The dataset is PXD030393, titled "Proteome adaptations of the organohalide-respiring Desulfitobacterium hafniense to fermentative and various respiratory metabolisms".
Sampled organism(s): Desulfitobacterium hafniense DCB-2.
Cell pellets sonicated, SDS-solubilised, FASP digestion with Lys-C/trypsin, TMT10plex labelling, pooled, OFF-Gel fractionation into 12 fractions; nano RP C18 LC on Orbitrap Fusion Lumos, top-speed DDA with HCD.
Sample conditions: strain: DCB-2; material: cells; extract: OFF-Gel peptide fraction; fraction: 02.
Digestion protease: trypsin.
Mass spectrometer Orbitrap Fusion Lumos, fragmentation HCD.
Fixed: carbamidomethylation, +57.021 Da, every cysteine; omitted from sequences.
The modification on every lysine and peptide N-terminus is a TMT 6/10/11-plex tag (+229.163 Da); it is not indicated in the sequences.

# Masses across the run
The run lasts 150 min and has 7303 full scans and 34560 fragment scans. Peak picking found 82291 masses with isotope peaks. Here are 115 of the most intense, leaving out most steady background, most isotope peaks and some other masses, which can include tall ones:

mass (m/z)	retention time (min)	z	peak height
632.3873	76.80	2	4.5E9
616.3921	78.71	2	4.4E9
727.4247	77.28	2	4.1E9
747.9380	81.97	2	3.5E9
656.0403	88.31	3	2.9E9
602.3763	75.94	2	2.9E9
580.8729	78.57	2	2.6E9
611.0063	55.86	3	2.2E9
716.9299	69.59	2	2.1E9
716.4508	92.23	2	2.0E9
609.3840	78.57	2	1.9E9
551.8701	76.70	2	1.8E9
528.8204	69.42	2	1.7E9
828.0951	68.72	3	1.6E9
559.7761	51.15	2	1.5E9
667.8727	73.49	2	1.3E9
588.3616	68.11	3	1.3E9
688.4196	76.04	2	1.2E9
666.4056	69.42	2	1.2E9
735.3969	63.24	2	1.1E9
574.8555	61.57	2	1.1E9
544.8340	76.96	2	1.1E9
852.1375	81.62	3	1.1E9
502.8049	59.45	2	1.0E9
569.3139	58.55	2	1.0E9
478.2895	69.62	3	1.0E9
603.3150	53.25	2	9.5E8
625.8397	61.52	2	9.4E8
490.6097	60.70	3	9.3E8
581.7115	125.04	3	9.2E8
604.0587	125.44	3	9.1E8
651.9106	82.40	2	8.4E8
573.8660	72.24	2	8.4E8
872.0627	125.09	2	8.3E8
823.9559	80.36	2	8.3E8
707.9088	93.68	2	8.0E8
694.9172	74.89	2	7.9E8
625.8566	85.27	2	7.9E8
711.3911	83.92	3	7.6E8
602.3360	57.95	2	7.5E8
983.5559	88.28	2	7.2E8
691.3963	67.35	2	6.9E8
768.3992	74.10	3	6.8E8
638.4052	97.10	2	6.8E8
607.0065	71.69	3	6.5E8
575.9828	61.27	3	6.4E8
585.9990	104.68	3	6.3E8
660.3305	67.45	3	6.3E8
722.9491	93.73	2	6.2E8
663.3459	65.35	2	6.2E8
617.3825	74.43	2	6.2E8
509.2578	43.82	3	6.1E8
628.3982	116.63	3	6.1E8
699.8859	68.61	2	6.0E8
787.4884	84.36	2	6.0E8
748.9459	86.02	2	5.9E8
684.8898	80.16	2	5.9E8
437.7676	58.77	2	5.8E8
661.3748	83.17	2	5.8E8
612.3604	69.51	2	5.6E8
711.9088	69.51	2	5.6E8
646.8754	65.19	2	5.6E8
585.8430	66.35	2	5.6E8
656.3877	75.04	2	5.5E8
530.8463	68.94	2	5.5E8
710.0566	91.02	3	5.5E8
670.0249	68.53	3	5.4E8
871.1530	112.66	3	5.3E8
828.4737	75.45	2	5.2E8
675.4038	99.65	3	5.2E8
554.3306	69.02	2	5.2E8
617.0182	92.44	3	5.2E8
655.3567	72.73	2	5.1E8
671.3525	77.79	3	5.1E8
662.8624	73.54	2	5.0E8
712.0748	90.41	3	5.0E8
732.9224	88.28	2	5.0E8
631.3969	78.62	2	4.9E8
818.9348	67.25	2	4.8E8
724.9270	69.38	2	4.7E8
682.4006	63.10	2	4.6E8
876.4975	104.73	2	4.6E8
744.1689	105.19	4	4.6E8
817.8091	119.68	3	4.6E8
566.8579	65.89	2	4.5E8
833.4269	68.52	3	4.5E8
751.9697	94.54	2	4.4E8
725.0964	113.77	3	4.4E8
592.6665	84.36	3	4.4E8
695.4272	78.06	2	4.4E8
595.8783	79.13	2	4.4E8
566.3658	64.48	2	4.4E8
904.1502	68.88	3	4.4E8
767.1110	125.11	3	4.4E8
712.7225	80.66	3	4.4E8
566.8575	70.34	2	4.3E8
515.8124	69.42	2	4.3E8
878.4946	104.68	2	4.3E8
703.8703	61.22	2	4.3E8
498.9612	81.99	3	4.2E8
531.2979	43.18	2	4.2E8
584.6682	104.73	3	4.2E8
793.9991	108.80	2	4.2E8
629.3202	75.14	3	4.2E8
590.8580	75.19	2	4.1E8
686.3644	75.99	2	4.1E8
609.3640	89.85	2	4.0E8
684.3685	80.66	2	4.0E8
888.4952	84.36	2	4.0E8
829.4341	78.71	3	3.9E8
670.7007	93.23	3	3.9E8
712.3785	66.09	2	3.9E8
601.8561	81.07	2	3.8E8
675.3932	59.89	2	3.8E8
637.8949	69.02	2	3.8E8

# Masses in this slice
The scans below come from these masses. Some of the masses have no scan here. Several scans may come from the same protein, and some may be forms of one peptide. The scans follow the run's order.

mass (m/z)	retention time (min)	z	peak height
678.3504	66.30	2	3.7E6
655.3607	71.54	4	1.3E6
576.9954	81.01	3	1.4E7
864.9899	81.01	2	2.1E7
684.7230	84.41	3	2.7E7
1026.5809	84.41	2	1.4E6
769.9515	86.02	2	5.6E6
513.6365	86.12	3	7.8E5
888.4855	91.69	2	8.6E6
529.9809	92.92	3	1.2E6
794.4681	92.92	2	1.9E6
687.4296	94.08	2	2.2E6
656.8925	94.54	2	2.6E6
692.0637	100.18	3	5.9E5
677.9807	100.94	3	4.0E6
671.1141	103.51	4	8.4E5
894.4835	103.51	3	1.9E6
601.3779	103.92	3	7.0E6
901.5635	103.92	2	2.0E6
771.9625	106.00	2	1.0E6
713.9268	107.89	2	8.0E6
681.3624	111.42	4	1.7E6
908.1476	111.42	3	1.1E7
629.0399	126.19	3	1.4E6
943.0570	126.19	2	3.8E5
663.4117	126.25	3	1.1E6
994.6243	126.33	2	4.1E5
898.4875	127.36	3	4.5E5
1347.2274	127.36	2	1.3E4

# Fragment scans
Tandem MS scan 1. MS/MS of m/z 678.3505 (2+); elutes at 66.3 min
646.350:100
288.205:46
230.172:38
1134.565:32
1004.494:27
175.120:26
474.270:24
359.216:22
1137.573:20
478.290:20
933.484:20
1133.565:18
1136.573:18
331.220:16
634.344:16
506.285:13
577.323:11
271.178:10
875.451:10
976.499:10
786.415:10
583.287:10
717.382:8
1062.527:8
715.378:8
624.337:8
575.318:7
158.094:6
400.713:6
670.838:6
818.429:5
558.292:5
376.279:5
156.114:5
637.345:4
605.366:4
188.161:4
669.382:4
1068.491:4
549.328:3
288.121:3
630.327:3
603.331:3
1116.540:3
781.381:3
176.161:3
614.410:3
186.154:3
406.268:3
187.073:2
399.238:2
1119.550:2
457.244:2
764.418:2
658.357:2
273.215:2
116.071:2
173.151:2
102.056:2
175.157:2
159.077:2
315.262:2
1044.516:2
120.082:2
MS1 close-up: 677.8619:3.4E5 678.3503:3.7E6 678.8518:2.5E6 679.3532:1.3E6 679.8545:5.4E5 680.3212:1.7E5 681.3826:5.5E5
Peaks accounted for: 175.120 y1 +R; 288.205 y2 +I; 474.270 y4 +GE; 575.318 y5 +T; 359.216 b1 +E; 506.285 b2 +F; 577.323 b3 +A; 634.344 b4 +G; 781.381 b5 +M[Oxidation]; 1068.491 b8 +TGE; 158.094 y1-NH3; 271.178 y2-NH3; 399.238 y3-H2O; 457.244 y4-NH3; 558.292 y5-NH3; 658.357 y6-CH4SO; 715.378 y7-CH4SO; 786.415 y8-CH4SO; 933.484 y9-CH4SO; 717.382 b5-CH4SO; 818.429 b6-CH4SO; 875.451 b7-CH4SO; 1004.494 b8-CH4SO; 331.220 a1; 478.290 a2; 549.328 a3; 646.350 prec-CH4SO++; 288.121 int. TGE; 102.056 immonium E; 120.082 immonium F; 230.172 whole tag
Peptide matches:
1. EFAGM[Oxidation]TGEIR | high, 99%

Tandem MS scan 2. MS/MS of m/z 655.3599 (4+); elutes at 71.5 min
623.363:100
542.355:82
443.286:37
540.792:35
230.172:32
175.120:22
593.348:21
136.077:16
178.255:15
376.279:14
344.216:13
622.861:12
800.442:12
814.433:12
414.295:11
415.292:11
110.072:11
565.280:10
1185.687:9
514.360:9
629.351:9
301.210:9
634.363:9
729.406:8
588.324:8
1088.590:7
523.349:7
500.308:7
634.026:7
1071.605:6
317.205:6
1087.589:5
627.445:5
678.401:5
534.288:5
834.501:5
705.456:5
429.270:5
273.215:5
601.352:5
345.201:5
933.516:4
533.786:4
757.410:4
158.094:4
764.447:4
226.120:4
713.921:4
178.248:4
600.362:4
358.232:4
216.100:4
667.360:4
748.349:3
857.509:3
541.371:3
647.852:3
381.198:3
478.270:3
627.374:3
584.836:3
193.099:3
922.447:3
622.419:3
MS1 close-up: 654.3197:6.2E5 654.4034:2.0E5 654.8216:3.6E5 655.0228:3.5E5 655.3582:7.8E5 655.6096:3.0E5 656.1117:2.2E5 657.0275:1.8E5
Peaks accounted for: 175.120 y1 +R; 1185.687 y8; 593.348 y8++; 678.401 y10++ +GI; 713.921 y11++ +A; 764.447 y12++ +T; 358.232 b1 +Q; 429.270 b2 +A; 500.308 b3 +A; 629.351 b4 +E; 757.410 b5 +Q; 814.433 b6 +G; 158.094 y1-NH3; 1071.605 y7-NH3; 584.836 y8-NH3++; 601.352 a4; 136.077 immonium Y; 230.172 whole tag
Peptide matches:
1. QAAEQGYNTAGIPQEGELKR | high, 99%

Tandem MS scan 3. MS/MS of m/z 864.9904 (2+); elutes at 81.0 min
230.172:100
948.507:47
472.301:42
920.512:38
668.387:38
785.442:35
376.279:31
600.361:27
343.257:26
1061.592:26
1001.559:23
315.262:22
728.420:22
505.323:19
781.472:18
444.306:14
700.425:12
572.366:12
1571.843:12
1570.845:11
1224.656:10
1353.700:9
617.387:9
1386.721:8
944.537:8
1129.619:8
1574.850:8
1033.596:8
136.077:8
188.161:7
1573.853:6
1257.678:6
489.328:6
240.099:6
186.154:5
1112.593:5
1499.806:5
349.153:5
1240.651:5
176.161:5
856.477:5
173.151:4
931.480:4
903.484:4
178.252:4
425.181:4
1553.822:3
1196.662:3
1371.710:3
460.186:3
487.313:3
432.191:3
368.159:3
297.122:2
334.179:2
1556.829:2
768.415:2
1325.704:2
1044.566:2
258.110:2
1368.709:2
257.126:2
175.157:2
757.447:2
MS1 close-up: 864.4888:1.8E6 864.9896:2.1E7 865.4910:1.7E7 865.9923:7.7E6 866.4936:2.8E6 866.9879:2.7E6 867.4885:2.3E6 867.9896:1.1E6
Peaks accounted for: 376.279 y1 +K; 505.323 y2 +E; 668.387 y3 +Y; 781.472 y4 +I; 944.537 y5 +Y; 1001.559 y6 +G; 1129.619 y7 +Q; 1257.678 y8 +Q; 1386.721 y9 +E; 343.257 b1 +L; 472.301 b2 +E; 600.361 b3 +Q; 728.420 b4 +Q; 785.442 b5 +G; 948.507 b6 +Y; 1061.592 b7 +I; 1224.656 b8 +Y; 1353.700 b9 +E; 487.313 y2-H2O; 1112.593 y7-NH3; 1240.651 y8-NH3; 1368.709 y9-H2O; 768.415 b5-NH3; 931.480 b6-NH3; 1044.566 b7-NH3; 315.262 a1; 444.306 a2; 572.366 a3; 700.425 a4; 757.447 a5; 920.512 a6; 1033.596 a7; 1196.662 a8; 1325.704 a9; 856.477 prec-NH3++; 240.099 int. EQ-H2O; 257.126 int. QQ; 258.110 int. EQ; 334.179 int. GYI; 349.153 int. QGY; 136.077 immonium Y; 230.172 whole tag
Peptide matches:
1. LEQQGYIYEK | high, 99%

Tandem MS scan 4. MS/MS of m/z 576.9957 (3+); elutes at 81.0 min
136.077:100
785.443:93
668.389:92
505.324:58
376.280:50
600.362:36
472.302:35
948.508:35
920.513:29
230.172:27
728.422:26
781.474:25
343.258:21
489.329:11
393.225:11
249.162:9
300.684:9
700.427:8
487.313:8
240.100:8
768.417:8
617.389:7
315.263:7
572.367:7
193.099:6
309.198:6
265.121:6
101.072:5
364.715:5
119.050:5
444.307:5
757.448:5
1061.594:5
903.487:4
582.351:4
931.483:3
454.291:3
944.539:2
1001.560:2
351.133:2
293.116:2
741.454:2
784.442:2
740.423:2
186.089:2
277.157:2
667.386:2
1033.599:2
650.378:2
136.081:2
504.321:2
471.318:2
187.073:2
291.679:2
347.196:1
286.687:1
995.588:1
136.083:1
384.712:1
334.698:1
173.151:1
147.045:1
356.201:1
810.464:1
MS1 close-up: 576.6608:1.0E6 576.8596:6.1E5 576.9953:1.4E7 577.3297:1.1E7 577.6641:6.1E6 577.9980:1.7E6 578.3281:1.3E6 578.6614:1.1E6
Same neutral mass as scan 3, at another charge and at about the same time. Recurring here: scan 3's b6, b7, y1, y2, y3, y4, y5 and y6.
Peaks accounted for: 376.280 y1 +K; 505.324 y2 +E; 668.389 y3 +Y; 334.698 y3++; 781.474 y4 +I; 944.539 y5 +Y; 1001.560 y6 +G; 343.258 b1 +L; 472.302 b2 +E; 600.362 b3 +Q; 728.422 b4 +Q; 785.443 b5 +G; 948.508 b6 +Y; 1061.594 b7 +I; 487.313 y2-H2O; 650.378 y3-H2O; 454.291 b2-H2O; 582.351 b3-H2O; 768.417 b5-NH3; 931.483 b6-NH3; 315.263 a1; 444.307 a2; 572.367 a3; 700.427 a4; 757.448 a5; 920.513 a6; 1033.599 a7; 186.089 int. QG; 249.162 int. YI-CO; 265.121 int. YE-CO; 277.157 int. YI; 293.116 int. YE; 101.072 immonium Q; 136.077 immonium Y; 230.172 whole tag
Peptide matches:
1. LEQQGYIYEK | high, 99%

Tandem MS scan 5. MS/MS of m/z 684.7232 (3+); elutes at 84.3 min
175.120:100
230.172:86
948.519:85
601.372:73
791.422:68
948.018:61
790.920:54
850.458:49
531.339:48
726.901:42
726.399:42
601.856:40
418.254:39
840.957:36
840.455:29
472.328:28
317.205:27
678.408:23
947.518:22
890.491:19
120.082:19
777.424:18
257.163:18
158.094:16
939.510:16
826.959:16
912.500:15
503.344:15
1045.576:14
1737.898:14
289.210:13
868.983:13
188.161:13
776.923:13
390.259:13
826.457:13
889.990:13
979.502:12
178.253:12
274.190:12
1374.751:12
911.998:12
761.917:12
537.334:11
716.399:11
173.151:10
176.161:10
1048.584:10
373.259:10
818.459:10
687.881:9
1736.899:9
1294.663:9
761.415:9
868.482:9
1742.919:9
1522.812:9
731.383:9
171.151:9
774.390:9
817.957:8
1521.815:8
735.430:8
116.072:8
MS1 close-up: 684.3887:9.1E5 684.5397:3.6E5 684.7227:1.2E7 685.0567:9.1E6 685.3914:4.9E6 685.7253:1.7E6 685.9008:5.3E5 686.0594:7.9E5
Peaks accounted for: 175.120 y1 +R; 274.190 y2 +V; 373.259 y3 +V; 472.328 y4 +V; 601.372 y5 +E; 716.399 y6 +D; 537.334 y7++ +K; 601.856 y8++ +E; 1374.751 y10 +GD; 687.881 y10++; 1521.815 y11 +F; 761.415 y11++; 817.957 y12++ +L; 868.482 y13++ +T; 317.205 b1 +S; 418.254 b2 +T; 531.339 b3 +L; 678.408 b4 +F; 735.430 b5 +G; 850.458 b6 +D; 979.502 b7 +E; 726.399 b9++ +KD; 790.920 b10++ +E; 840.455 b11++ +V; 889.990 b12++ +V; 158.094 y1-NH3; 257.163 y2-NH3; 289.210 a1; 390.259 a2; 503.344 a3; 731.383 int. EKDE; 120.082 immonium F; 230.172 whole tag; 726.901 b9++ M+1; 761.917 y11++ M+1; 791.422 b10++ M+1; 818.459 y12++ M+1; 840.957 b11++ M+1; 868.983 y13++ M+1; 890.491 b12++ M+1; 1522.812 y11 M+1
Peptide matches:
1. STLFGDEKDEVVVR | high, 99%

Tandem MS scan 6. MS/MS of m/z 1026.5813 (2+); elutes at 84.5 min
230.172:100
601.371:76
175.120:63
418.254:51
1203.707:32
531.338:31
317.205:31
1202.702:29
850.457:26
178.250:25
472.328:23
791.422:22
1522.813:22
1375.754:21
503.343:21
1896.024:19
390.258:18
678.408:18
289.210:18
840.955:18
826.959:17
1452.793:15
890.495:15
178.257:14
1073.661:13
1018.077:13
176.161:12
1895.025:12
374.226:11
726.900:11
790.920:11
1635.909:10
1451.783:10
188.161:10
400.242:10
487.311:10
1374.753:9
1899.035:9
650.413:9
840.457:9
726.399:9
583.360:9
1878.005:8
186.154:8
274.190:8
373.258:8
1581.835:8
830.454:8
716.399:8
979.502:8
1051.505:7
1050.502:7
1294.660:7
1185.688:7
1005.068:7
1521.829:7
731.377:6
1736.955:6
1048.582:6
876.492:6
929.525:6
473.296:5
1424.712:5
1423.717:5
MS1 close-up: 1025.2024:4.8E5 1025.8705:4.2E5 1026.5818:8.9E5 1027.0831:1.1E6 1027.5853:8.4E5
The same neutral mass as scan 5, in a different charge state and at about the same time. Recurring here: scan 5's y1, y2, y3, y4, y5, y6, y10 and y11.
Peaks accounted for: 175.120 y1 +R; 274.190 y2 +V; 373.258 y3 +V; 472.328 y4 +V; 601.371 y5 +E; 716.399 y6 +D; 1073.661 y7 +K; 1202.702 y8 +E; 1374.753 y10 +GD; 1521.829 y11 +F; 317.205 b1 +S; 418.254 b2 +T; 531.338 b3 +L; 678.408 b4 +F; 850.457 b6 +GD; 979.502 b7 +E; 1451.783 b9 +KD; 726.399 b9++; 790.920 b10++ +E; 840.457 b11++ +V; 583.360 y5-H2O; 1185.688 y8-NH3; 400.242 b2-H2O; 289.210 a1; 390.258 a2; 503.343 a3; 650.413 a4; 1018.077 prec-NH3++; 473.296 int. KD; 487.311 int. EK; 230.172 whole tag; 726.900 b9++ M+1; 840.955 b11++ M+1; 1203.707 y8 M+1; 1452.793 b9 M+1
Peptide matches:
1. STLFGDEKDEVVVR | high, 99%

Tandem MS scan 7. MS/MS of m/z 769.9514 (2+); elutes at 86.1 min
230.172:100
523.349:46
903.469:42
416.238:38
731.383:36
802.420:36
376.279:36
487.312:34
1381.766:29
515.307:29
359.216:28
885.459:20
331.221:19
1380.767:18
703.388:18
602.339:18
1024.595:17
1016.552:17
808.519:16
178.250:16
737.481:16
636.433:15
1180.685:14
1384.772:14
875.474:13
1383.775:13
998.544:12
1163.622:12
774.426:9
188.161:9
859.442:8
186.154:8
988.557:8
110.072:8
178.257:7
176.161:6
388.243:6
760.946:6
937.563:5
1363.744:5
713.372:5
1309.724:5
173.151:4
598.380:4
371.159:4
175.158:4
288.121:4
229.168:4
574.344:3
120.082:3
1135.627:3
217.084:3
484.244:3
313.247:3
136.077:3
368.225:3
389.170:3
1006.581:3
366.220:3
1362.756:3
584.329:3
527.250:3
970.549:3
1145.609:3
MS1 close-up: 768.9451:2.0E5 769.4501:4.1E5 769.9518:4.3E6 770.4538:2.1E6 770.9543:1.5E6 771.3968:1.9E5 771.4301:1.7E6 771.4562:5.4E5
Peaks accounted for: 376.279 y1 +K; 523.349 y2 +F; 636.433 y3 +I; 737.481 y4 +T; 808.519 y5 +A; 937.563 y6 +E; 1024.595 y7 +S; 1180.685 y9 +GV; 359.216 b1 +E; 416.238 b2 +G; 515.307 b3 +V; 602.339 b4 +S; 731.383 b5 +E; 802.420 b6 +A; 903.469 b7 +T; 1016.552 b8 +I; 1163.622 b9 +F; 1006.581 y7-H2O; 584.329 b4-H2O; 713.372 b5-H2O; 885.459 b7-H2O; 998.544 b8-H2O; 1145.609 b9-H2O; 331.221 a1; 388.243 a2; 487.312 a3; 574.344 a4; 703.388 a5; 774.426 a6; 875.474 a7; 988.557 a8; 1135.627 a9; 760.946 prec-H2O++; 217.084 int. SE; 288.121 int. SEA; 389.170 int. SEAT; 120.082 immonium F; 230.172 whole tag
Peptide matches:
1. EGVSEATIFK | high, 99%

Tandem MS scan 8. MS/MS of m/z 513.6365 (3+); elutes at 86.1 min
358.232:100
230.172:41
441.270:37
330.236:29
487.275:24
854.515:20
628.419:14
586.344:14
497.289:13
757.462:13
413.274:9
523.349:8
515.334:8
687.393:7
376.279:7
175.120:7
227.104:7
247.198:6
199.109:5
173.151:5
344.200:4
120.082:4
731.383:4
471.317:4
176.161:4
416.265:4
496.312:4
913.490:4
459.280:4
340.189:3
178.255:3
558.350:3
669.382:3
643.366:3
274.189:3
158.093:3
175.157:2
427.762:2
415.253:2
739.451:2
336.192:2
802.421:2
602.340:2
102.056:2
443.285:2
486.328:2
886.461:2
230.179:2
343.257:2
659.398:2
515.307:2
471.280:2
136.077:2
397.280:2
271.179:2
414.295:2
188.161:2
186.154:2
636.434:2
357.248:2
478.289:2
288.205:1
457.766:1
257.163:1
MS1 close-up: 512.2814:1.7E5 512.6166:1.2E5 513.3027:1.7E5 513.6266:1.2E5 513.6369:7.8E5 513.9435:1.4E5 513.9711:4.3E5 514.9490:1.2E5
Same neutral mass as scan 7, at another charge and at about the same time. Shared peaks include that scan's b3, b4, b5, b6, y1, y2 and y3.
Peaks accounted for: 376.279 y1 +K; 523.349 y2 +F; 636.434 y3 +I; 515.307 b3 +EGV; 602.340 b4 +S; 731.383 b5 +E; 802.421 b6 +A; 102.056 immonium E; 120.082 immonium F; 230.172 whole tag
Peptide matches:
1. EGVSEATIFK | fairly high, 90%
Probably co-isolated: QEVTPELVQLR/3 at m/z 514.31, with 175.120 y1; 288.205 y2; 416.265 y3; 487.275 b2; 515.334 y4; 586.344 b3; 628.419 y5; 687.393 b4; 757.462 y6; 854.515 y7; 913.490 b6

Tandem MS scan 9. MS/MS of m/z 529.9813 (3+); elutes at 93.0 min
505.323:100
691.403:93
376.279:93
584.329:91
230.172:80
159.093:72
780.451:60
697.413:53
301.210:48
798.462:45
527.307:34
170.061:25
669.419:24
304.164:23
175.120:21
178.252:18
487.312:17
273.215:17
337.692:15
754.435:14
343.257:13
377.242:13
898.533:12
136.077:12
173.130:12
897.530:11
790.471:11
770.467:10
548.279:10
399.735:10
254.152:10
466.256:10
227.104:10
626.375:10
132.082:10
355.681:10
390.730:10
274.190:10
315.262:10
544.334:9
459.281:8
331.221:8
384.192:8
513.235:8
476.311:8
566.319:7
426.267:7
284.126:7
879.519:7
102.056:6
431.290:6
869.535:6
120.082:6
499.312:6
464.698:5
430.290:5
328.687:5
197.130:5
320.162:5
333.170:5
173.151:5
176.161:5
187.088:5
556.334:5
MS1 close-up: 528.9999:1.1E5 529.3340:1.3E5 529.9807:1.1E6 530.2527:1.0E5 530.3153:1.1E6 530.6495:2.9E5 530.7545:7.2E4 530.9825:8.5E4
Peaks accounted for: 376.279 y1 +K; 505.323 y2 +E; 691.403 y3 +W; 790.471 y4 +V; 301.210 b1 +A; 527.307 b3 +PE; 584.329 b4 +G; 697.413 b5 +L; 798.462 b6 +T; 897.530 b7 +V; 487.312 y2-H2O; 337.692 y3-NH3++; 566.319 b4-H2O; 780.451 b6-H2O; 879.519 b7-H2O; 273.215 a1; 499.312 a3; 556.334 a4; 669.419 a5; 770.467 a6; 869.535 a7; 227.104 int. PE; 284.126 int. PEG; 102.056 immonium E; 159.093 immonium W; 230.172 whole tag; 898.533 b7 M+1
Peptide matches:
1. APEGLTVWEK | high, 99%

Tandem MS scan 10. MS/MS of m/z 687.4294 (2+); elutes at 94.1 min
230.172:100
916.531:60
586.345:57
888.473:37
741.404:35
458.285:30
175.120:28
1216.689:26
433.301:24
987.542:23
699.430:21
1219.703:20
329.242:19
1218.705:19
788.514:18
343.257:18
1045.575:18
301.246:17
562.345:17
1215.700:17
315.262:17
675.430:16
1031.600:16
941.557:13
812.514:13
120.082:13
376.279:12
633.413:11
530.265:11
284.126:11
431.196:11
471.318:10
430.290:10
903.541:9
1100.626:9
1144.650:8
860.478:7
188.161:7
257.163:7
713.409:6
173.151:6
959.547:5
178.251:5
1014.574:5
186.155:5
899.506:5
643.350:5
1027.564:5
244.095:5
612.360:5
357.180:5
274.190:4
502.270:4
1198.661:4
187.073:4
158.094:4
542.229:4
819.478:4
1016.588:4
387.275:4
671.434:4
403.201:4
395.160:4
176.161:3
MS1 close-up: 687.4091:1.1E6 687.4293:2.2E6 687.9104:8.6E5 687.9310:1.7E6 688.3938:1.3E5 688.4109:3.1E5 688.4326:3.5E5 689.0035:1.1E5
Peaks accounted for: 376.279 y1 +K; 433.301 y2 +G; 562.345 y3 +E; 675.430 y4 +I; 788.514 y5 +I; 903.541 y6 +D; 1031.600 y7 +Q; 343.257 b1 +I; 471.318 b2 +Q; 586.345 b3 +D; 699.430 b4 +I; 812.514 b5 +I; 941.557 b6 +E; 1014.574 y7-NH3; 315.262 a1; 671.434 a4; 357.180 int. QDI; 230.172 whole tag
Peptide matches:
1. IQDIIEGK | high, 99%

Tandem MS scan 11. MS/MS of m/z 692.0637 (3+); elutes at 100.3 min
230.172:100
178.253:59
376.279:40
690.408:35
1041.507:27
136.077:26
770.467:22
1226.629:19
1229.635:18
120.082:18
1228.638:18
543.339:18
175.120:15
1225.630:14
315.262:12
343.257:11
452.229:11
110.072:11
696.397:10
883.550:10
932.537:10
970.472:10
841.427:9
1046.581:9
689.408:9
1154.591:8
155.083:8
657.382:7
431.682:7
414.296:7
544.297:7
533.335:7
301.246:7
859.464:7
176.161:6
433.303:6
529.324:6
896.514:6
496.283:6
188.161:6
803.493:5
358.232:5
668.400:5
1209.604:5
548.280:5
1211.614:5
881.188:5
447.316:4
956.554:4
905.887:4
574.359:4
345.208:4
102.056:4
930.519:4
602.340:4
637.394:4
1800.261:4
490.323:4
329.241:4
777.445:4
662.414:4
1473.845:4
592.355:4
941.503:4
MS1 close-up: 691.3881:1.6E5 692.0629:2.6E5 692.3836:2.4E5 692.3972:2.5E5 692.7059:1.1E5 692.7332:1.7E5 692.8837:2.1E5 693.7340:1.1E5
Peaks accounted for: 376.279 y1 +K; 592.355 y3 +TD; 689.408 y4 +P; 345.208 y4++; 930.519 y7 +PGS; 358.232 b1 +Q; 544.297 b3 +GE; 657.382 b4 +I; 770.467 b5 +L; 883.550 b6 +L; 102.056 immonium E; 120.082 immonium F; 230.172 whole tag
Peptide matches:
1. QGEILLFNPGSPTDK | high, 98%
Probably co-isolated: IAEFIENYR/2 at m/z 692.38, with 175.120 y1; 414.296 b2; 452.229 y3; 543.339 b3; 690.408 b4; 803.493 b5; 841.427 y6; 932.537 b6; 970.472 y7; 1041.507 y8; 1046.581 b7

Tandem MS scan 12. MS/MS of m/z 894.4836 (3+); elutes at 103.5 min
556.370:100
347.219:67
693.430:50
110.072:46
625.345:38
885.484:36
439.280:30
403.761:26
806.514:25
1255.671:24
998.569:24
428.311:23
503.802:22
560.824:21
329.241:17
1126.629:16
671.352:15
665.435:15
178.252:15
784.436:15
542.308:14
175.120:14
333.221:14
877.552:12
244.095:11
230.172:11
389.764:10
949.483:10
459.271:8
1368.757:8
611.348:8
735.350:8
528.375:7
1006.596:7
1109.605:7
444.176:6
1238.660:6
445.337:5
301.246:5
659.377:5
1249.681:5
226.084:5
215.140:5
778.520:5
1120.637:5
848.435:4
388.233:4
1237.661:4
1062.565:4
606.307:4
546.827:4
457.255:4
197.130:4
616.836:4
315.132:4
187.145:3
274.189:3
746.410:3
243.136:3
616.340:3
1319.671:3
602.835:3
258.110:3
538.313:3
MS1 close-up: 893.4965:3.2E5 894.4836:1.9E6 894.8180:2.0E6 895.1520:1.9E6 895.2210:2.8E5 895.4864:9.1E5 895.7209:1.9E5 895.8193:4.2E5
Peaks accounted for: 175.120 y1 +R; 274.189 y2 +V; 388.233 y3 +N; 459.271 y4 +A; 606.307 y5 +M[Oxidation]; 735.350 y6 +E; 848.435 y7 +L; 949.483 y8 +T; 1062.565 y9 +L; 1319.671 y11 +EQ; 329.241 b1 +V; 428.311 b2 +V; 556.370 b3 +Q; 693.430 b4 +H; 347.219 b4++; 806.514 b5 +L; 403.761 b5++; 877.552 b6 +A; 439.280 b6++; 1006.596 b7 +E; 503.802 b7++; 1120.637 b8 +N; 560.824 b8++; 1249.681 b9 +E; 625.345 b9++; 746.410 b11++ +IE; 542.308 y5-CH4SO; 671.352 y6-CH4SO; 784.436 y7-CH4SO; 885.484 y8-CH4SO; 998.569 y9-CH4SO; 1126.629 y10-CH4SO; 1255.671 y11-CH4SO; 1368.757 y12-CH4SO; 616.340 b9-H2O++; 616.836 b9-NH3++; 301.246 a1; 528.375 a3; 665.435 a4; 778.520 a5; 187.145 int. LT-CO; 197.130 int. LT-H2O; 215.140 int. LT; 226.084 int. EN-H2O; 243.136 int. EI; 244.095 int. EN; 258.110 int. EQ; 315.132 int. AEN; 444.176 int. AENE; 110.072 immonium H; 230.172 whole tag
Peptide matches:
1. VVQHLAENEIEQLTLEM[Oxidation]ANVR | high, 99%

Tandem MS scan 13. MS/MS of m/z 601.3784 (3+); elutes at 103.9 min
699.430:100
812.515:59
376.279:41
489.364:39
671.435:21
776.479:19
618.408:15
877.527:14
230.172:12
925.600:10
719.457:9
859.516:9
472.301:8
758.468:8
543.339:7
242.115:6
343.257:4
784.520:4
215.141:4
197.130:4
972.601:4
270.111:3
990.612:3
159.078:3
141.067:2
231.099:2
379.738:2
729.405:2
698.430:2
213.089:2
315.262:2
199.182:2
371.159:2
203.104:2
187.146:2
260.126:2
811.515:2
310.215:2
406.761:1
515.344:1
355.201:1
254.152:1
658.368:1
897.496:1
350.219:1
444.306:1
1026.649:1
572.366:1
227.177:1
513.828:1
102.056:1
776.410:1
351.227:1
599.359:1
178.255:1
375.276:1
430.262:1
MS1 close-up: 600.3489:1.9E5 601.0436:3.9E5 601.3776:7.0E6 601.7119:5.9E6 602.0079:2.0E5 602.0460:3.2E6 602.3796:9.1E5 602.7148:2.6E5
Peaks accounted for: 376.279 y1 +K; 489.364 y2 +I; 618.408 y3 +E; 719.457 y4 +T; 776.479 y5 +G; 877.527 y6 +T; 990.612 y7 +L; 343.257 b1 +L; 472.301 b2 +E; 543.339 b3 +A; 699.430 b5 +GV; 812.515 b6 +I; 925.600 b7 +L; 1026.649 b8 +T; 351.227 y4-H2O++; 758.468 y5-H2O; 379.738 y5-H2O++; 859.516 y6-H2O; 430.262 y6-H2O++; 972.601 y7-H2O; 315.262 a1; 444.306 a2; 515.344 a3; 671.435 a5; 784.520 a6; 141.067 int. TG-H2O; 159.078 int. TG; 187.146 int. LT-CO; 197.130 int. LT-H2O; 199.182 int. IL-CO; 203.104 int. TE-CO; 213.089 int. TE-H2O; 215.141 int. LT; 227.177 int. IL; 231.099 int. TE; 242.115 int. TGT-H2O; 260.126 int. TGT; 102.056 immonium E; 230.172 whole tag
Peptide matches:
1. LEAGVILTGTEIK | high, 99%

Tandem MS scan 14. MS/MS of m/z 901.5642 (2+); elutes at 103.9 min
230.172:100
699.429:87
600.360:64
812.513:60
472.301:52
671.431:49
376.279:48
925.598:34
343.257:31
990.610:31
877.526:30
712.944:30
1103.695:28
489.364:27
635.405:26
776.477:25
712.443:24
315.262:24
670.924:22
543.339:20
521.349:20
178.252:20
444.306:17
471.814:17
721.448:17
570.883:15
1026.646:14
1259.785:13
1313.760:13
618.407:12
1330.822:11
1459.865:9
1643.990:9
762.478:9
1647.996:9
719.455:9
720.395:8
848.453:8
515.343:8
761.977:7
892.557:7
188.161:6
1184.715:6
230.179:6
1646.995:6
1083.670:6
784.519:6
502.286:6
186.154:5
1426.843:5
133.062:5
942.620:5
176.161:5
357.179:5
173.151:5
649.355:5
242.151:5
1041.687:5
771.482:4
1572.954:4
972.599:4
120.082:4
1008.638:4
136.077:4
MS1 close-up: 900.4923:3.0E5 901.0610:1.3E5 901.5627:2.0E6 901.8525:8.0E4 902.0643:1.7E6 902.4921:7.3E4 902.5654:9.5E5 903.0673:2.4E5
Same neutral mass as scan 13, at another charge and at about the same time. The peaks in common include scan 13's b8, y1, y2, y3, y4, y5, y6 and y7.
Peaks accounted for: 376.279 y1 +K; 489.364 y2 +I; 618.407 y3 +E; 719.455 y4 +T; 776.477 y5 +G; 877.526 y6 +T; 990.610 y7 +L; 1103.695 y8 +I; 1259.785 y10 +GV; 1330.822 y11 +A; 1459.865 y12 +E; 343.257 b1 +L; 472.301 b2 +E; 543.339 b3 +A; 600.360 b4 +G; 699.429 b5 +V; 812.513 b6 +I; 925.598 b7 +L; 1026.646 b8 +T; 1083.670 b9 +G; 1184.715 b10 +T; 1313.760 b11 +E; 1426.843 b12 +I; 972.599 y7-H2O; 1008.638 b8-H2O; 315.262 a1; 444.306 a2; 515.343 a3; 671.431 a5; 784.519 a6; 892.557 prec-H2O++; 357.179 int. EAGV; 230.172 whole tag
Peptide matches:
1. LEAGVILTGTEIK | high, 99%

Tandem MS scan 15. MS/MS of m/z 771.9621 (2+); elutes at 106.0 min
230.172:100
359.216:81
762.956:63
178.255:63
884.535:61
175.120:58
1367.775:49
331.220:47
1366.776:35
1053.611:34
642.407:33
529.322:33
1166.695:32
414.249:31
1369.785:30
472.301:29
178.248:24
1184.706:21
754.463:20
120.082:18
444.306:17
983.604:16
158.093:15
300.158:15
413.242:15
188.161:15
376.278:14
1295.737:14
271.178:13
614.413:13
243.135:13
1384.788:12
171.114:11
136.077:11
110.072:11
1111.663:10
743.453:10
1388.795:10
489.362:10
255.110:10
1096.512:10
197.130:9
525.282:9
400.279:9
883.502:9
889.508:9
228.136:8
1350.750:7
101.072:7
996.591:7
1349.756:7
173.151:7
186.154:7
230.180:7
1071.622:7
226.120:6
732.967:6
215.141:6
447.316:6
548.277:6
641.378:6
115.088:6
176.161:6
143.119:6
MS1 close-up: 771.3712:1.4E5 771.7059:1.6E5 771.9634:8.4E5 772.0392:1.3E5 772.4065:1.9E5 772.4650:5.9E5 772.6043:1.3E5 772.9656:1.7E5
Peaks accounted for: none
Peptide matches: no confident match

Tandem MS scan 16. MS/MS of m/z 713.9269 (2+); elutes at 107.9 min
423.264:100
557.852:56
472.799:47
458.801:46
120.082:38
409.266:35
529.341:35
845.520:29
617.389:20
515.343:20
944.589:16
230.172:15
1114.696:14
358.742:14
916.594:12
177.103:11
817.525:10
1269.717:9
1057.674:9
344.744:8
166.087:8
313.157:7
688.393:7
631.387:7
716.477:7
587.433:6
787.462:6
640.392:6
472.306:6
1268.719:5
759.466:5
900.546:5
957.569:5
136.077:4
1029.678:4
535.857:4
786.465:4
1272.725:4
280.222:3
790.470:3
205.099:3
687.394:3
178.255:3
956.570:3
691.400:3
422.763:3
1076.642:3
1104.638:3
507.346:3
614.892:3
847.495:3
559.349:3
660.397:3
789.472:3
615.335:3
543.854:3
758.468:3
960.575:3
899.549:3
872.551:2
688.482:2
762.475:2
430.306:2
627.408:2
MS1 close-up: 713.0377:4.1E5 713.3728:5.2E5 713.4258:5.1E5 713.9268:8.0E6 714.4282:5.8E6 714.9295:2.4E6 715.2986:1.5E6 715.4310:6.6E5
Peaks accounted for: 166.087 y1 +F; 313.157 y2 +F; 587.433 b1 +K; 716.477 b2 +E; 845.520 b3 +E; 944.589 b4 +V; 472.799 b4++; 1057.674 b5 +L; 529.341 b5++; 1114.696 b6 +G; 557.852 b6++; 631.387 b7++ +F; 688.482 a2; 817.525 a3; 916.594 a4; 1029.678 a5; 177.103 int. GF-CO; 205.099 int. GF; 120.082 immonium F; 230.172 whole tag
Peptide matches:
1. KEEVLGFF | high, 99%

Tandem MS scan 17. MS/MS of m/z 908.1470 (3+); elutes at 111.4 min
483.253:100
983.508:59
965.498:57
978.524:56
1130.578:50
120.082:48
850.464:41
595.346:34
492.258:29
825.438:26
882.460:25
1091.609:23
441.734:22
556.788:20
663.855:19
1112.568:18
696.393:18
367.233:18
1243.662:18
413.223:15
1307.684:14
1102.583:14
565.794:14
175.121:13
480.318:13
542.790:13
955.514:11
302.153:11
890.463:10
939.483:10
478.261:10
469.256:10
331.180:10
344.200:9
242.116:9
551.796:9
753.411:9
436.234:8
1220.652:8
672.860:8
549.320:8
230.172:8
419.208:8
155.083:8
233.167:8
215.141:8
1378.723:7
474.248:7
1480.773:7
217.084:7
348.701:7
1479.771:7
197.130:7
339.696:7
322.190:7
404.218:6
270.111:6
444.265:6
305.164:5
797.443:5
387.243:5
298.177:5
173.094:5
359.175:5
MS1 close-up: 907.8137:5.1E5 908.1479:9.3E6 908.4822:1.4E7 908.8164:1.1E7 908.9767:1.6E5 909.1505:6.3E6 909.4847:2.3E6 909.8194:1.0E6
Peaks accounted for: 175.121 y1 +R; 322.190 y2 +F; 436.234 y3 +N; 549.320 y4 +I; 753.411 y6 +GF; 850.464 y7 +P; 978.524 y9 +AG; 1091.609 y10 +I; 1220.652 y11 +E; 1307.684 y12 +S; 1378.723 y13 +A; 1479.771 y14 +T; 367.233 b1 +H; 480.318 b2 +L; 595.346 b3 +D; 298.177 b3++; 696.393 b4 +T; 348.701 b4++; 825.438 b5 +E; 413.223 b5++; 882.460 b6 +G; 441.734 b6++; 983.508 b7 +T; 492.258 b7++; 1130.578 b8 +F; 565.794 b8++; 1243.662 b9 +I; 672.860 b10++ +T; 305.164 y2-NH3; 419.208 y3-NH3; 890.463 y8-NH3; 339.696 b4-H2O++; 404.218 b5-H2O++; 965.498 b7-H2O; 483.253 b7-H2O++; 1112.568 b8-H2O; 556.788 b8-H2O++; 663.855 b10-H2O++; 797.443 a5; 955.514 a7; 1102.583 a8; 155.083 int. GP; 173.094 int. TA; 197.130 int. IT-H2O; 215.141 int. IT; 217.084 int. DT; 302.153 int. PGF; 359.175 int. GPGF; 120.082 immonium F; 230.172 whole tag; 1480.773 y14 M+1
Peptide matches:
1. HLDTEGTFITASEIAGPGFINFR | high, 99%

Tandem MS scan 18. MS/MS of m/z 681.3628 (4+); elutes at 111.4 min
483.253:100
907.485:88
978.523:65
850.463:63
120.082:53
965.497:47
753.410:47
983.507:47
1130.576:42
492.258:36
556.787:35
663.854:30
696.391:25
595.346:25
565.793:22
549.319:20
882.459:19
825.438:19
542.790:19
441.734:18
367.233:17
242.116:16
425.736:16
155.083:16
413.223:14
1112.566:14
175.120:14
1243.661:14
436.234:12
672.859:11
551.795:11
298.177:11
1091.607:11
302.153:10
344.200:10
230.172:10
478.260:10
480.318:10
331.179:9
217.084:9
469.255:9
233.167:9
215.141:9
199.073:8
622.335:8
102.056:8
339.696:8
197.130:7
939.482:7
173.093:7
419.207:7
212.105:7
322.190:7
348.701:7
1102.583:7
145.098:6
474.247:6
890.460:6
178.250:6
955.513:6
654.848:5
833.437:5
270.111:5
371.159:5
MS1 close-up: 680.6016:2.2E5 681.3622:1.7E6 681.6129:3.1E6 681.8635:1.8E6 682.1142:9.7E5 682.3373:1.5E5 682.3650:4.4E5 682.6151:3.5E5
Same neutral mass as scan 17, at another charge and at about the same time. The peaks in common include scan 17's y1, y2, y3, y4, y6, y7, y9 and y10.
Peaks accounted for: 175.120 y1 +R; 322.190 y2 +F; 436.234 y3 +N; 549.319 y4 +I; 753.410 y6 +GF; 850.463 y7 +P; 425.736 y7++; 907.485 y8 +G; 978.523 y9 +A; 1091.607 y10 +I; 367.233 b1 +H; 480.318 b2 +L; 595.346 b3 +D; 298.177 b3++; 696.391 b4 +T; 348.701 b4++; 825.438 b5 +E; 413.223 b5++; 882.459 b6 +G; 441.734 b6++; 983.507 b7 +T; 492.258 b7++; 1130.576 b8 +F; 565.793 b8++; 1243.661 b9 +I; 622.335 b9++; 672.859 b10++ +T; 419.207 y3-NH3; 833.437 y7-NH3; 890.460 y8-NH3; 339.696 b4-H2O++; 965.497 b7-H2O; 483.253 b7-H2O++; 1112.566 b8-H2O; 556.787 b8-H2O++; 663.854 b10-H2O++; 955.513 a7; 1102.583 a8; 145.098 int. TA-CO; 155.083 int. GP; 173.093 int. TA; 197.130 int. IT-H2O; 199.073 int. DT-H2O; 212.105 int. GPG; 215.141 int. IT; 217.084 int. DT; 302.153 int. PGF; 102.056 immonium E; 120.082 immonium F; 230.172 whole tag
Peptide matches:
1. HLDTEGTFITASEIAGPGFINFR | high, 99%

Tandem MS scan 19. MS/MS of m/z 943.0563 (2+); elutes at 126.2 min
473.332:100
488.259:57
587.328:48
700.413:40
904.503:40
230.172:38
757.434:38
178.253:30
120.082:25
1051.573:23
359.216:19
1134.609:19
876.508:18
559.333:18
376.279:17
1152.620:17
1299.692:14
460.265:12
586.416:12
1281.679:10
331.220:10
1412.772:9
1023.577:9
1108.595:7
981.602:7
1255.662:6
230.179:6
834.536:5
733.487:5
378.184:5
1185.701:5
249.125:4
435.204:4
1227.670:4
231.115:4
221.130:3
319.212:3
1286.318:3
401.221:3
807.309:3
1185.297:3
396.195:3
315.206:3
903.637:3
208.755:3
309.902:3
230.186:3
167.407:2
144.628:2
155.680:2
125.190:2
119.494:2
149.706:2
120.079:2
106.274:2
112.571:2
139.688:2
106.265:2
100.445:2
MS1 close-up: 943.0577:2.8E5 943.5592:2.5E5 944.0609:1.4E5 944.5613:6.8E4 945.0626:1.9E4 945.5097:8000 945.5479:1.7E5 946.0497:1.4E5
Peaks accounted for: 376.279 y1 +K; 473.332 y2 +P; 586.416 y3 +L; 733.487 y4 +F; 834.536 y5 +T; 981.602 y6 +F; 1185.701 y8 +GF; 359.216 b1 +E; 488.259 b2 +E; 587.328 b3 +V; 700.413 b4 +L; 757.434 b5 +G; 904.503 b6 +F; 1051.573 b7 +F; 1152.620 b8 +T; 1299.692 b9 +F; 1412.772 b10 +L; 1134.609 b8-H2O; 1281.679 b9-H2O; 331.220 a1; 460.265 a2; 559.333 a3; 876.508 a6; 1023.577 a7; 221.130 int. FT-CO; 231.115 int. FT-H2O; 249.125 int. FT; 378.184 int. FFT-H2O; 396.195 int. FFT; 120.082 immonium F; 230.172 whole tag
Peptide matches:
1. EEVLGFFTFLPK | high, 99%

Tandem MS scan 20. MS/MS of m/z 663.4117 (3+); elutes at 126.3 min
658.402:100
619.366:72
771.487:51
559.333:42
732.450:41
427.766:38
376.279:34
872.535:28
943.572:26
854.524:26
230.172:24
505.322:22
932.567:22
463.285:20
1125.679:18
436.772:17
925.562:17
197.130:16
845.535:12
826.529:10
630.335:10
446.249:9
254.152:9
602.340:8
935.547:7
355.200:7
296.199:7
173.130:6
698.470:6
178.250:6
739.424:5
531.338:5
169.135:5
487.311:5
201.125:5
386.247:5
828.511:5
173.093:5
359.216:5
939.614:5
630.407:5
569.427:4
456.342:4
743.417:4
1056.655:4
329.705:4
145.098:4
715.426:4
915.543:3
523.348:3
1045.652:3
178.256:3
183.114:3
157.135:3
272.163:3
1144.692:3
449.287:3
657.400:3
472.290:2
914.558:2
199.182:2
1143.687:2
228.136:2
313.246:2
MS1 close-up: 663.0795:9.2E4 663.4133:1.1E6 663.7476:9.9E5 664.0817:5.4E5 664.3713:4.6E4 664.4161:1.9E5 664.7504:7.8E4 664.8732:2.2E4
Peaks accounted for: 376.279 y1 +K; 505.322 y2 +E; 619.366 y3 +N; 732.450 y4 +I; 845.535 y5 +L; 932.567 y6 +S; 1045.652 y7 +I; 359.216 b1 +E; 446.249 b2 +S; 559.333 b3 +L; 658.402 b4 +V; 771.487 b5 +I; 872.535 b6 +T; 943.572 b7 +A; 1056.655 b8 +I; 1143.687 b9 +S; 487.311 y2-H2O; 602.340 y3-NH3; 715.426 y4-NH3; 828.511 y5-NH3; 914.558 y6-H2O; 915.543 y6-NH3; 854.524 b6-H2O; 925.562 b7-H2O; 1125.679 b9-H2O; 531.338 a3; 630.407 a4; 145.098 int. TA-CO; 173.093 int. TA; 173.130 int. SL-CO; 183.114 int. SL-H2O; 201.125 int. SL; 228.136 int. IN; 254.152 int. AIS-H2O; 272.163 int. AIS; 230.172 whole tag; 1144.692 b9 M+1
Peptide matches:
1. ESLVITAISLINEK | high, 99%

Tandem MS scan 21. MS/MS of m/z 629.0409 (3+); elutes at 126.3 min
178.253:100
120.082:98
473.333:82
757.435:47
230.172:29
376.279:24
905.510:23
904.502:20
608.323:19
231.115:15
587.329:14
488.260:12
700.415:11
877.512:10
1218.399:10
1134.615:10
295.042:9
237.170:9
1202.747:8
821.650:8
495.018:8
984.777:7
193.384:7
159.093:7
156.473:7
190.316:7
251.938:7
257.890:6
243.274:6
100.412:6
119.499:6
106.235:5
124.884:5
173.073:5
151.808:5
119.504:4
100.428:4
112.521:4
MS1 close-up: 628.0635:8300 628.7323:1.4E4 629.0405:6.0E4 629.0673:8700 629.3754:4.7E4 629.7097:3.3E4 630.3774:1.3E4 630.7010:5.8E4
The same neutral mass as scan 19, in a different charge state and at about the same time. Recurring here: scan 19's b2, b3, b4, b5, b6, y1 and y2.
Peaks accounted for: 376.279 y1 +K; 473.333 y2 +P; 237.170 y2++; 488.260 b2 +EE; 587.329 b3 +V; 700.415 b4 +L; 757.435 b5 +G; 904.502 b6 +F; 1134.615 b8-H2O; 120.082 immonium F; 230.172 whole tag
Peptide matches:
1. EEVLGFFTFLPK | high, 99%

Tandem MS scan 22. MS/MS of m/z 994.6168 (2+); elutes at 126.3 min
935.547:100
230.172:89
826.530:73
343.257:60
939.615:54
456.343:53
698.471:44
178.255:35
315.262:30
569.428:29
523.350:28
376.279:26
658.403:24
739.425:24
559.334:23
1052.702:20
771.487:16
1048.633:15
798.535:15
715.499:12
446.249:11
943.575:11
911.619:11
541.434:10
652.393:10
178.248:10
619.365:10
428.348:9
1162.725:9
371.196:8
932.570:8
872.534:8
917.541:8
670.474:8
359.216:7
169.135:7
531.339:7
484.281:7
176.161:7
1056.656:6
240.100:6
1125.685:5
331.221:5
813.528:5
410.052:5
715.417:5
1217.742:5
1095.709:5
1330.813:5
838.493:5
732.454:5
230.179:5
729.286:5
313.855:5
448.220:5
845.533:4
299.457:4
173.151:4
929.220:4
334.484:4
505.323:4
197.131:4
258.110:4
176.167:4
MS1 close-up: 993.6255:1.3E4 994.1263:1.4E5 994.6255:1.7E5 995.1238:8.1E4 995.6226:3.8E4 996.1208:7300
Same neutral mass as scan 20, in a different charge state and at about the same time. The peaks in common include that scan's b7, b8, y1, y2, y3, y4, y5 and y6.
Peaks accounted for: 376.279 y1 +K; 505.323 y2 +E; 619.365 y3 +N; 732.454 y4 +I; 845.533 y5 +L; 932.570 y6 +S; 1217.742 y9 +TAI; 359.216 b1 +E; 446.249 b2 +S; 559.334 b3 +L; 658.403 b4 +V; 771.487 b5 +I; 872.534 b6 +T; 943.575 b7 +A; 1056.656 b8 +I; 1125.685 b9-H2O; 331.221 a1; 531.339 a3; 230.172 whole tag
Peptide matches:
1. ESLVITAISLINEK | high, 99%
Probably co-isolated: LLLEQLIPVSEFK/2 at m/z 994.12, with 456.343 b2; 523.350 y2; 569.428 b3; 652.393 y3; 698.471 b4; 739.425 y4; 826.530 b5; 838.493 y5; 935.547 y6; 939.615 b6; 1048.633 y7; 1052.702 b7

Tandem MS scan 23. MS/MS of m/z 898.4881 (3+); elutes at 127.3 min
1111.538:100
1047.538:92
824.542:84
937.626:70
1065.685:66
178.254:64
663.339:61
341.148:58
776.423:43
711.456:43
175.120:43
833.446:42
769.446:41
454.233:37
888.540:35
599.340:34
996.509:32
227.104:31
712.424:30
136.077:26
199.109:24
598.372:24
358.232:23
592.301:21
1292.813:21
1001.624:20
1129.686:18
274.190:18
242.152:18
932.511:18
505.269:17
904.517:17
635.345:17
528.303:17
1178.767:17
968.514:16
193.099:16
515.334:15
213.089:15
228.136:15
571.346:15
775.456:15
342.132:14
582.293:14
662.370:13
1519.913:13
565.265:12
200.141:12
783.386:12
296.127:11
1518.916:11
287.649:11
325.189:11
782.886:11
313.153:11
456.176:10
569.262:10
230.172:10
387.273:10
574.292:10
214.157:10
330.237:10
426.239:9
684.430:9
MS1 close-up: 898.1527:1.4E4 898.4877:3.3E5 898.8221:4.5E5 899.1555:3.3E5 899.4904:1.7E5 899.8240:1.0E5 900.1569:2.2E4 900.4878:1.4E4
Peaks accounted for: 175.120 y1 +R; 274.190 y2 +V; 387.273 y3 +L; 515.334 y4 +Q; 662.370 y5 +M[Oxidation]; 775.456 y6 +L; 888.540 y7 +I; 1001.624 y8 +I; 1129.686 y9 +Q; 358.232 b2 +GA; 505.269 b3 +M[Oxidation]; 592.301 b4 +S; 663.339 b5 +A; 776.423 b6 +L; 833.446 b7 +G; 996.509 b8 +Y; 1111.538 b9 +D; 598.372 y5-CH4SO; 711.456 y6-CH4SO; 824.542 y7-CH4SO; 937.626 y8-CH4SO; 1065.685 y9-CH4SO; 1178.767 y10-CH4SO; 1292.813 y11-CH4SO; 1518.916 y13-CH4SO; 528.303 b4-CH4SO; 574.292 b4-H2O; 599.340 b5-CH4SO; 712.424 b6-CH4SO; 769.446 b7-CH4SO; 932.511 b8-CH4SO; 1047.538 b9-CH4SO; 330.237 a2; 635.345 a5; 968.514 a8; 242.152 int. ALG; 341.148 int. PEN; 342.132 int. DPE; 454.233 int. PENL; 456.176 int. DPEN; 582.293 int. PENLQ; 136.077 immonium Y; 230.172 whole tag; 1519.913 y13-CH4SO M+1
Peptide matches:
1. GAM[Oxidation]SALGYDPENLQIILM[Oxidation]QLVR | high, 99%

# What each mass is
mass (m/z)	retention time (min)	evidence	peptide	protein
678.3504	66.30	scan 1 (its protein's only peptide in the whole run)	EFAGM[Oxidation]TGEIR	ABC transporter related (B8FXF3) (rests on one peptide)
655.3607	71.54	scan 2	QAAEQGYNTAGIPQEGELKR	argS
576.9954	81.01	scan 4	LEQQGYIYEK	argS
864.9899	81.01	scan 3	LEQQGYIYEK	argS
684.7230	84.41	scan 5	STLFGDEKDEVVVR	argS
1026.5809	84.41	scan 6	STLFGDEKDEVVVR	argS
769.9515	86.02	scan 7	EGVSEATIFK	Transcriptional regulator, TetR family (B8FWP5)
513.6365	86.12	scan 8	EGVSEATIFK	Transcriptional regulator, TetR family (B8FWP5)
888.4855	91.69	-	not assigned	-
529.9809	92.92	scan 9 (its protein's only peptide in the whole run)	APEGLTVWEK	VanW family protein (B8G022) (rests on one peptide)
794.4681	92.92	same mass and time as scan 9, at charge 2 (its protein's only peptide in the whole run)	APEGLTVWEK	VanW family protein (B8G022) (rests on one peptide)
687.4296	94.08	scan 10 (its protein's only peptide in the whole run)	IQDIIEGK	DNA-binding ferritin-like protein (Dps family) (B8FPR4) (rests on one peptide)
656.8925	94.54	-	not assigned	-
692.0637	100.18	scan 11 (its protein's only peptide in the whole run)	QGEILLFNPGSPTDK	Phosphoesterase (B8FZZ8) (rests on one peptide)
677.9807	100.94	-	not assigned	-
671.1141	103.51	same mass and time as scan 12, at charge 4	VVQHLAENEIEQLTLEM[Oxidation]ANVR	Flagellar motor switch protein FliG (B8FTR5)
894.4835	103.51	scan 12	VVQHLAENEIEQLTLEM[Oxidation]ANVR	Flagellar motor switch protein FliG (B8FTR5)
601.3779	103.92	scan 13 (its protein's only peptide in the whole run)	LEAGVILTGTEIK	smpB (rests on one peptide)
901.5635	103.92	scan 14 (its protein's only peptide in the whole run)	LEAGVILTGTEIK	smpB (rests on one peptide)
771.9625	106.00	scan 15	not assigned	-
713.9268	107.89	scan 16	KEEVLGFF	PilT protein domain protein (B8G1T7)
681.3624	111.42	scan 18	HLDTEGTFITASEIAGPGFINFR	argS
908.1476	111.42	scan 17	HLDTEGTFITASEIAGPGFINFR	argS
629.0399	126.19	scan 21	EEVLGFFTFLPK	PilT protein domain protein (B8G1T7)
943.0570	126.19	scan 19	EEVLGFFTFLPK	PilT protein domain protein (B8G1T7)
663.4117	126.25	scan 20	ESLVITAISLINEK	Transcriptional regulator, TetR family (B8FWP5)
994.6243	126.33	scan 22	ESLVITAISLINEK	Transcriptional regulator, TetR family (B8FWP5)
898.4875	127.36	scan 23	GAM[Oxidation]SALGYDPENLQIILM[Oxidation]QLVR	argS
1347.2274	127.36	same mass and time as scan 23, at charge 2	GAM[Oxidation]SALGYDPENLQIILM[Oxidation]QLVR	argS

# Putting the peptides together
- Scans 2, 3, 4, 5, 6, 17, 18 and 23: 5 peptides of Arginine--tRNA ligase (argS, B8FZ89). These scans cover residues 75-97, 282-291, 299-312, 355-376 and 453-472 of its 561 residues.
- Scans 7, 8, 20 and 22: 2 peptides of Transcriptional regulator, TetR family (Dhaf_4542, B8FWP5). These scans cover residues 10-23 and 37-46 of its 201 residues.
- Scans 16, 19 and 21: 2 peptides of PilT protein domain protein (Dhaf_0393, B8G1T7). These scans cover residues 136-148 of its 388 residues.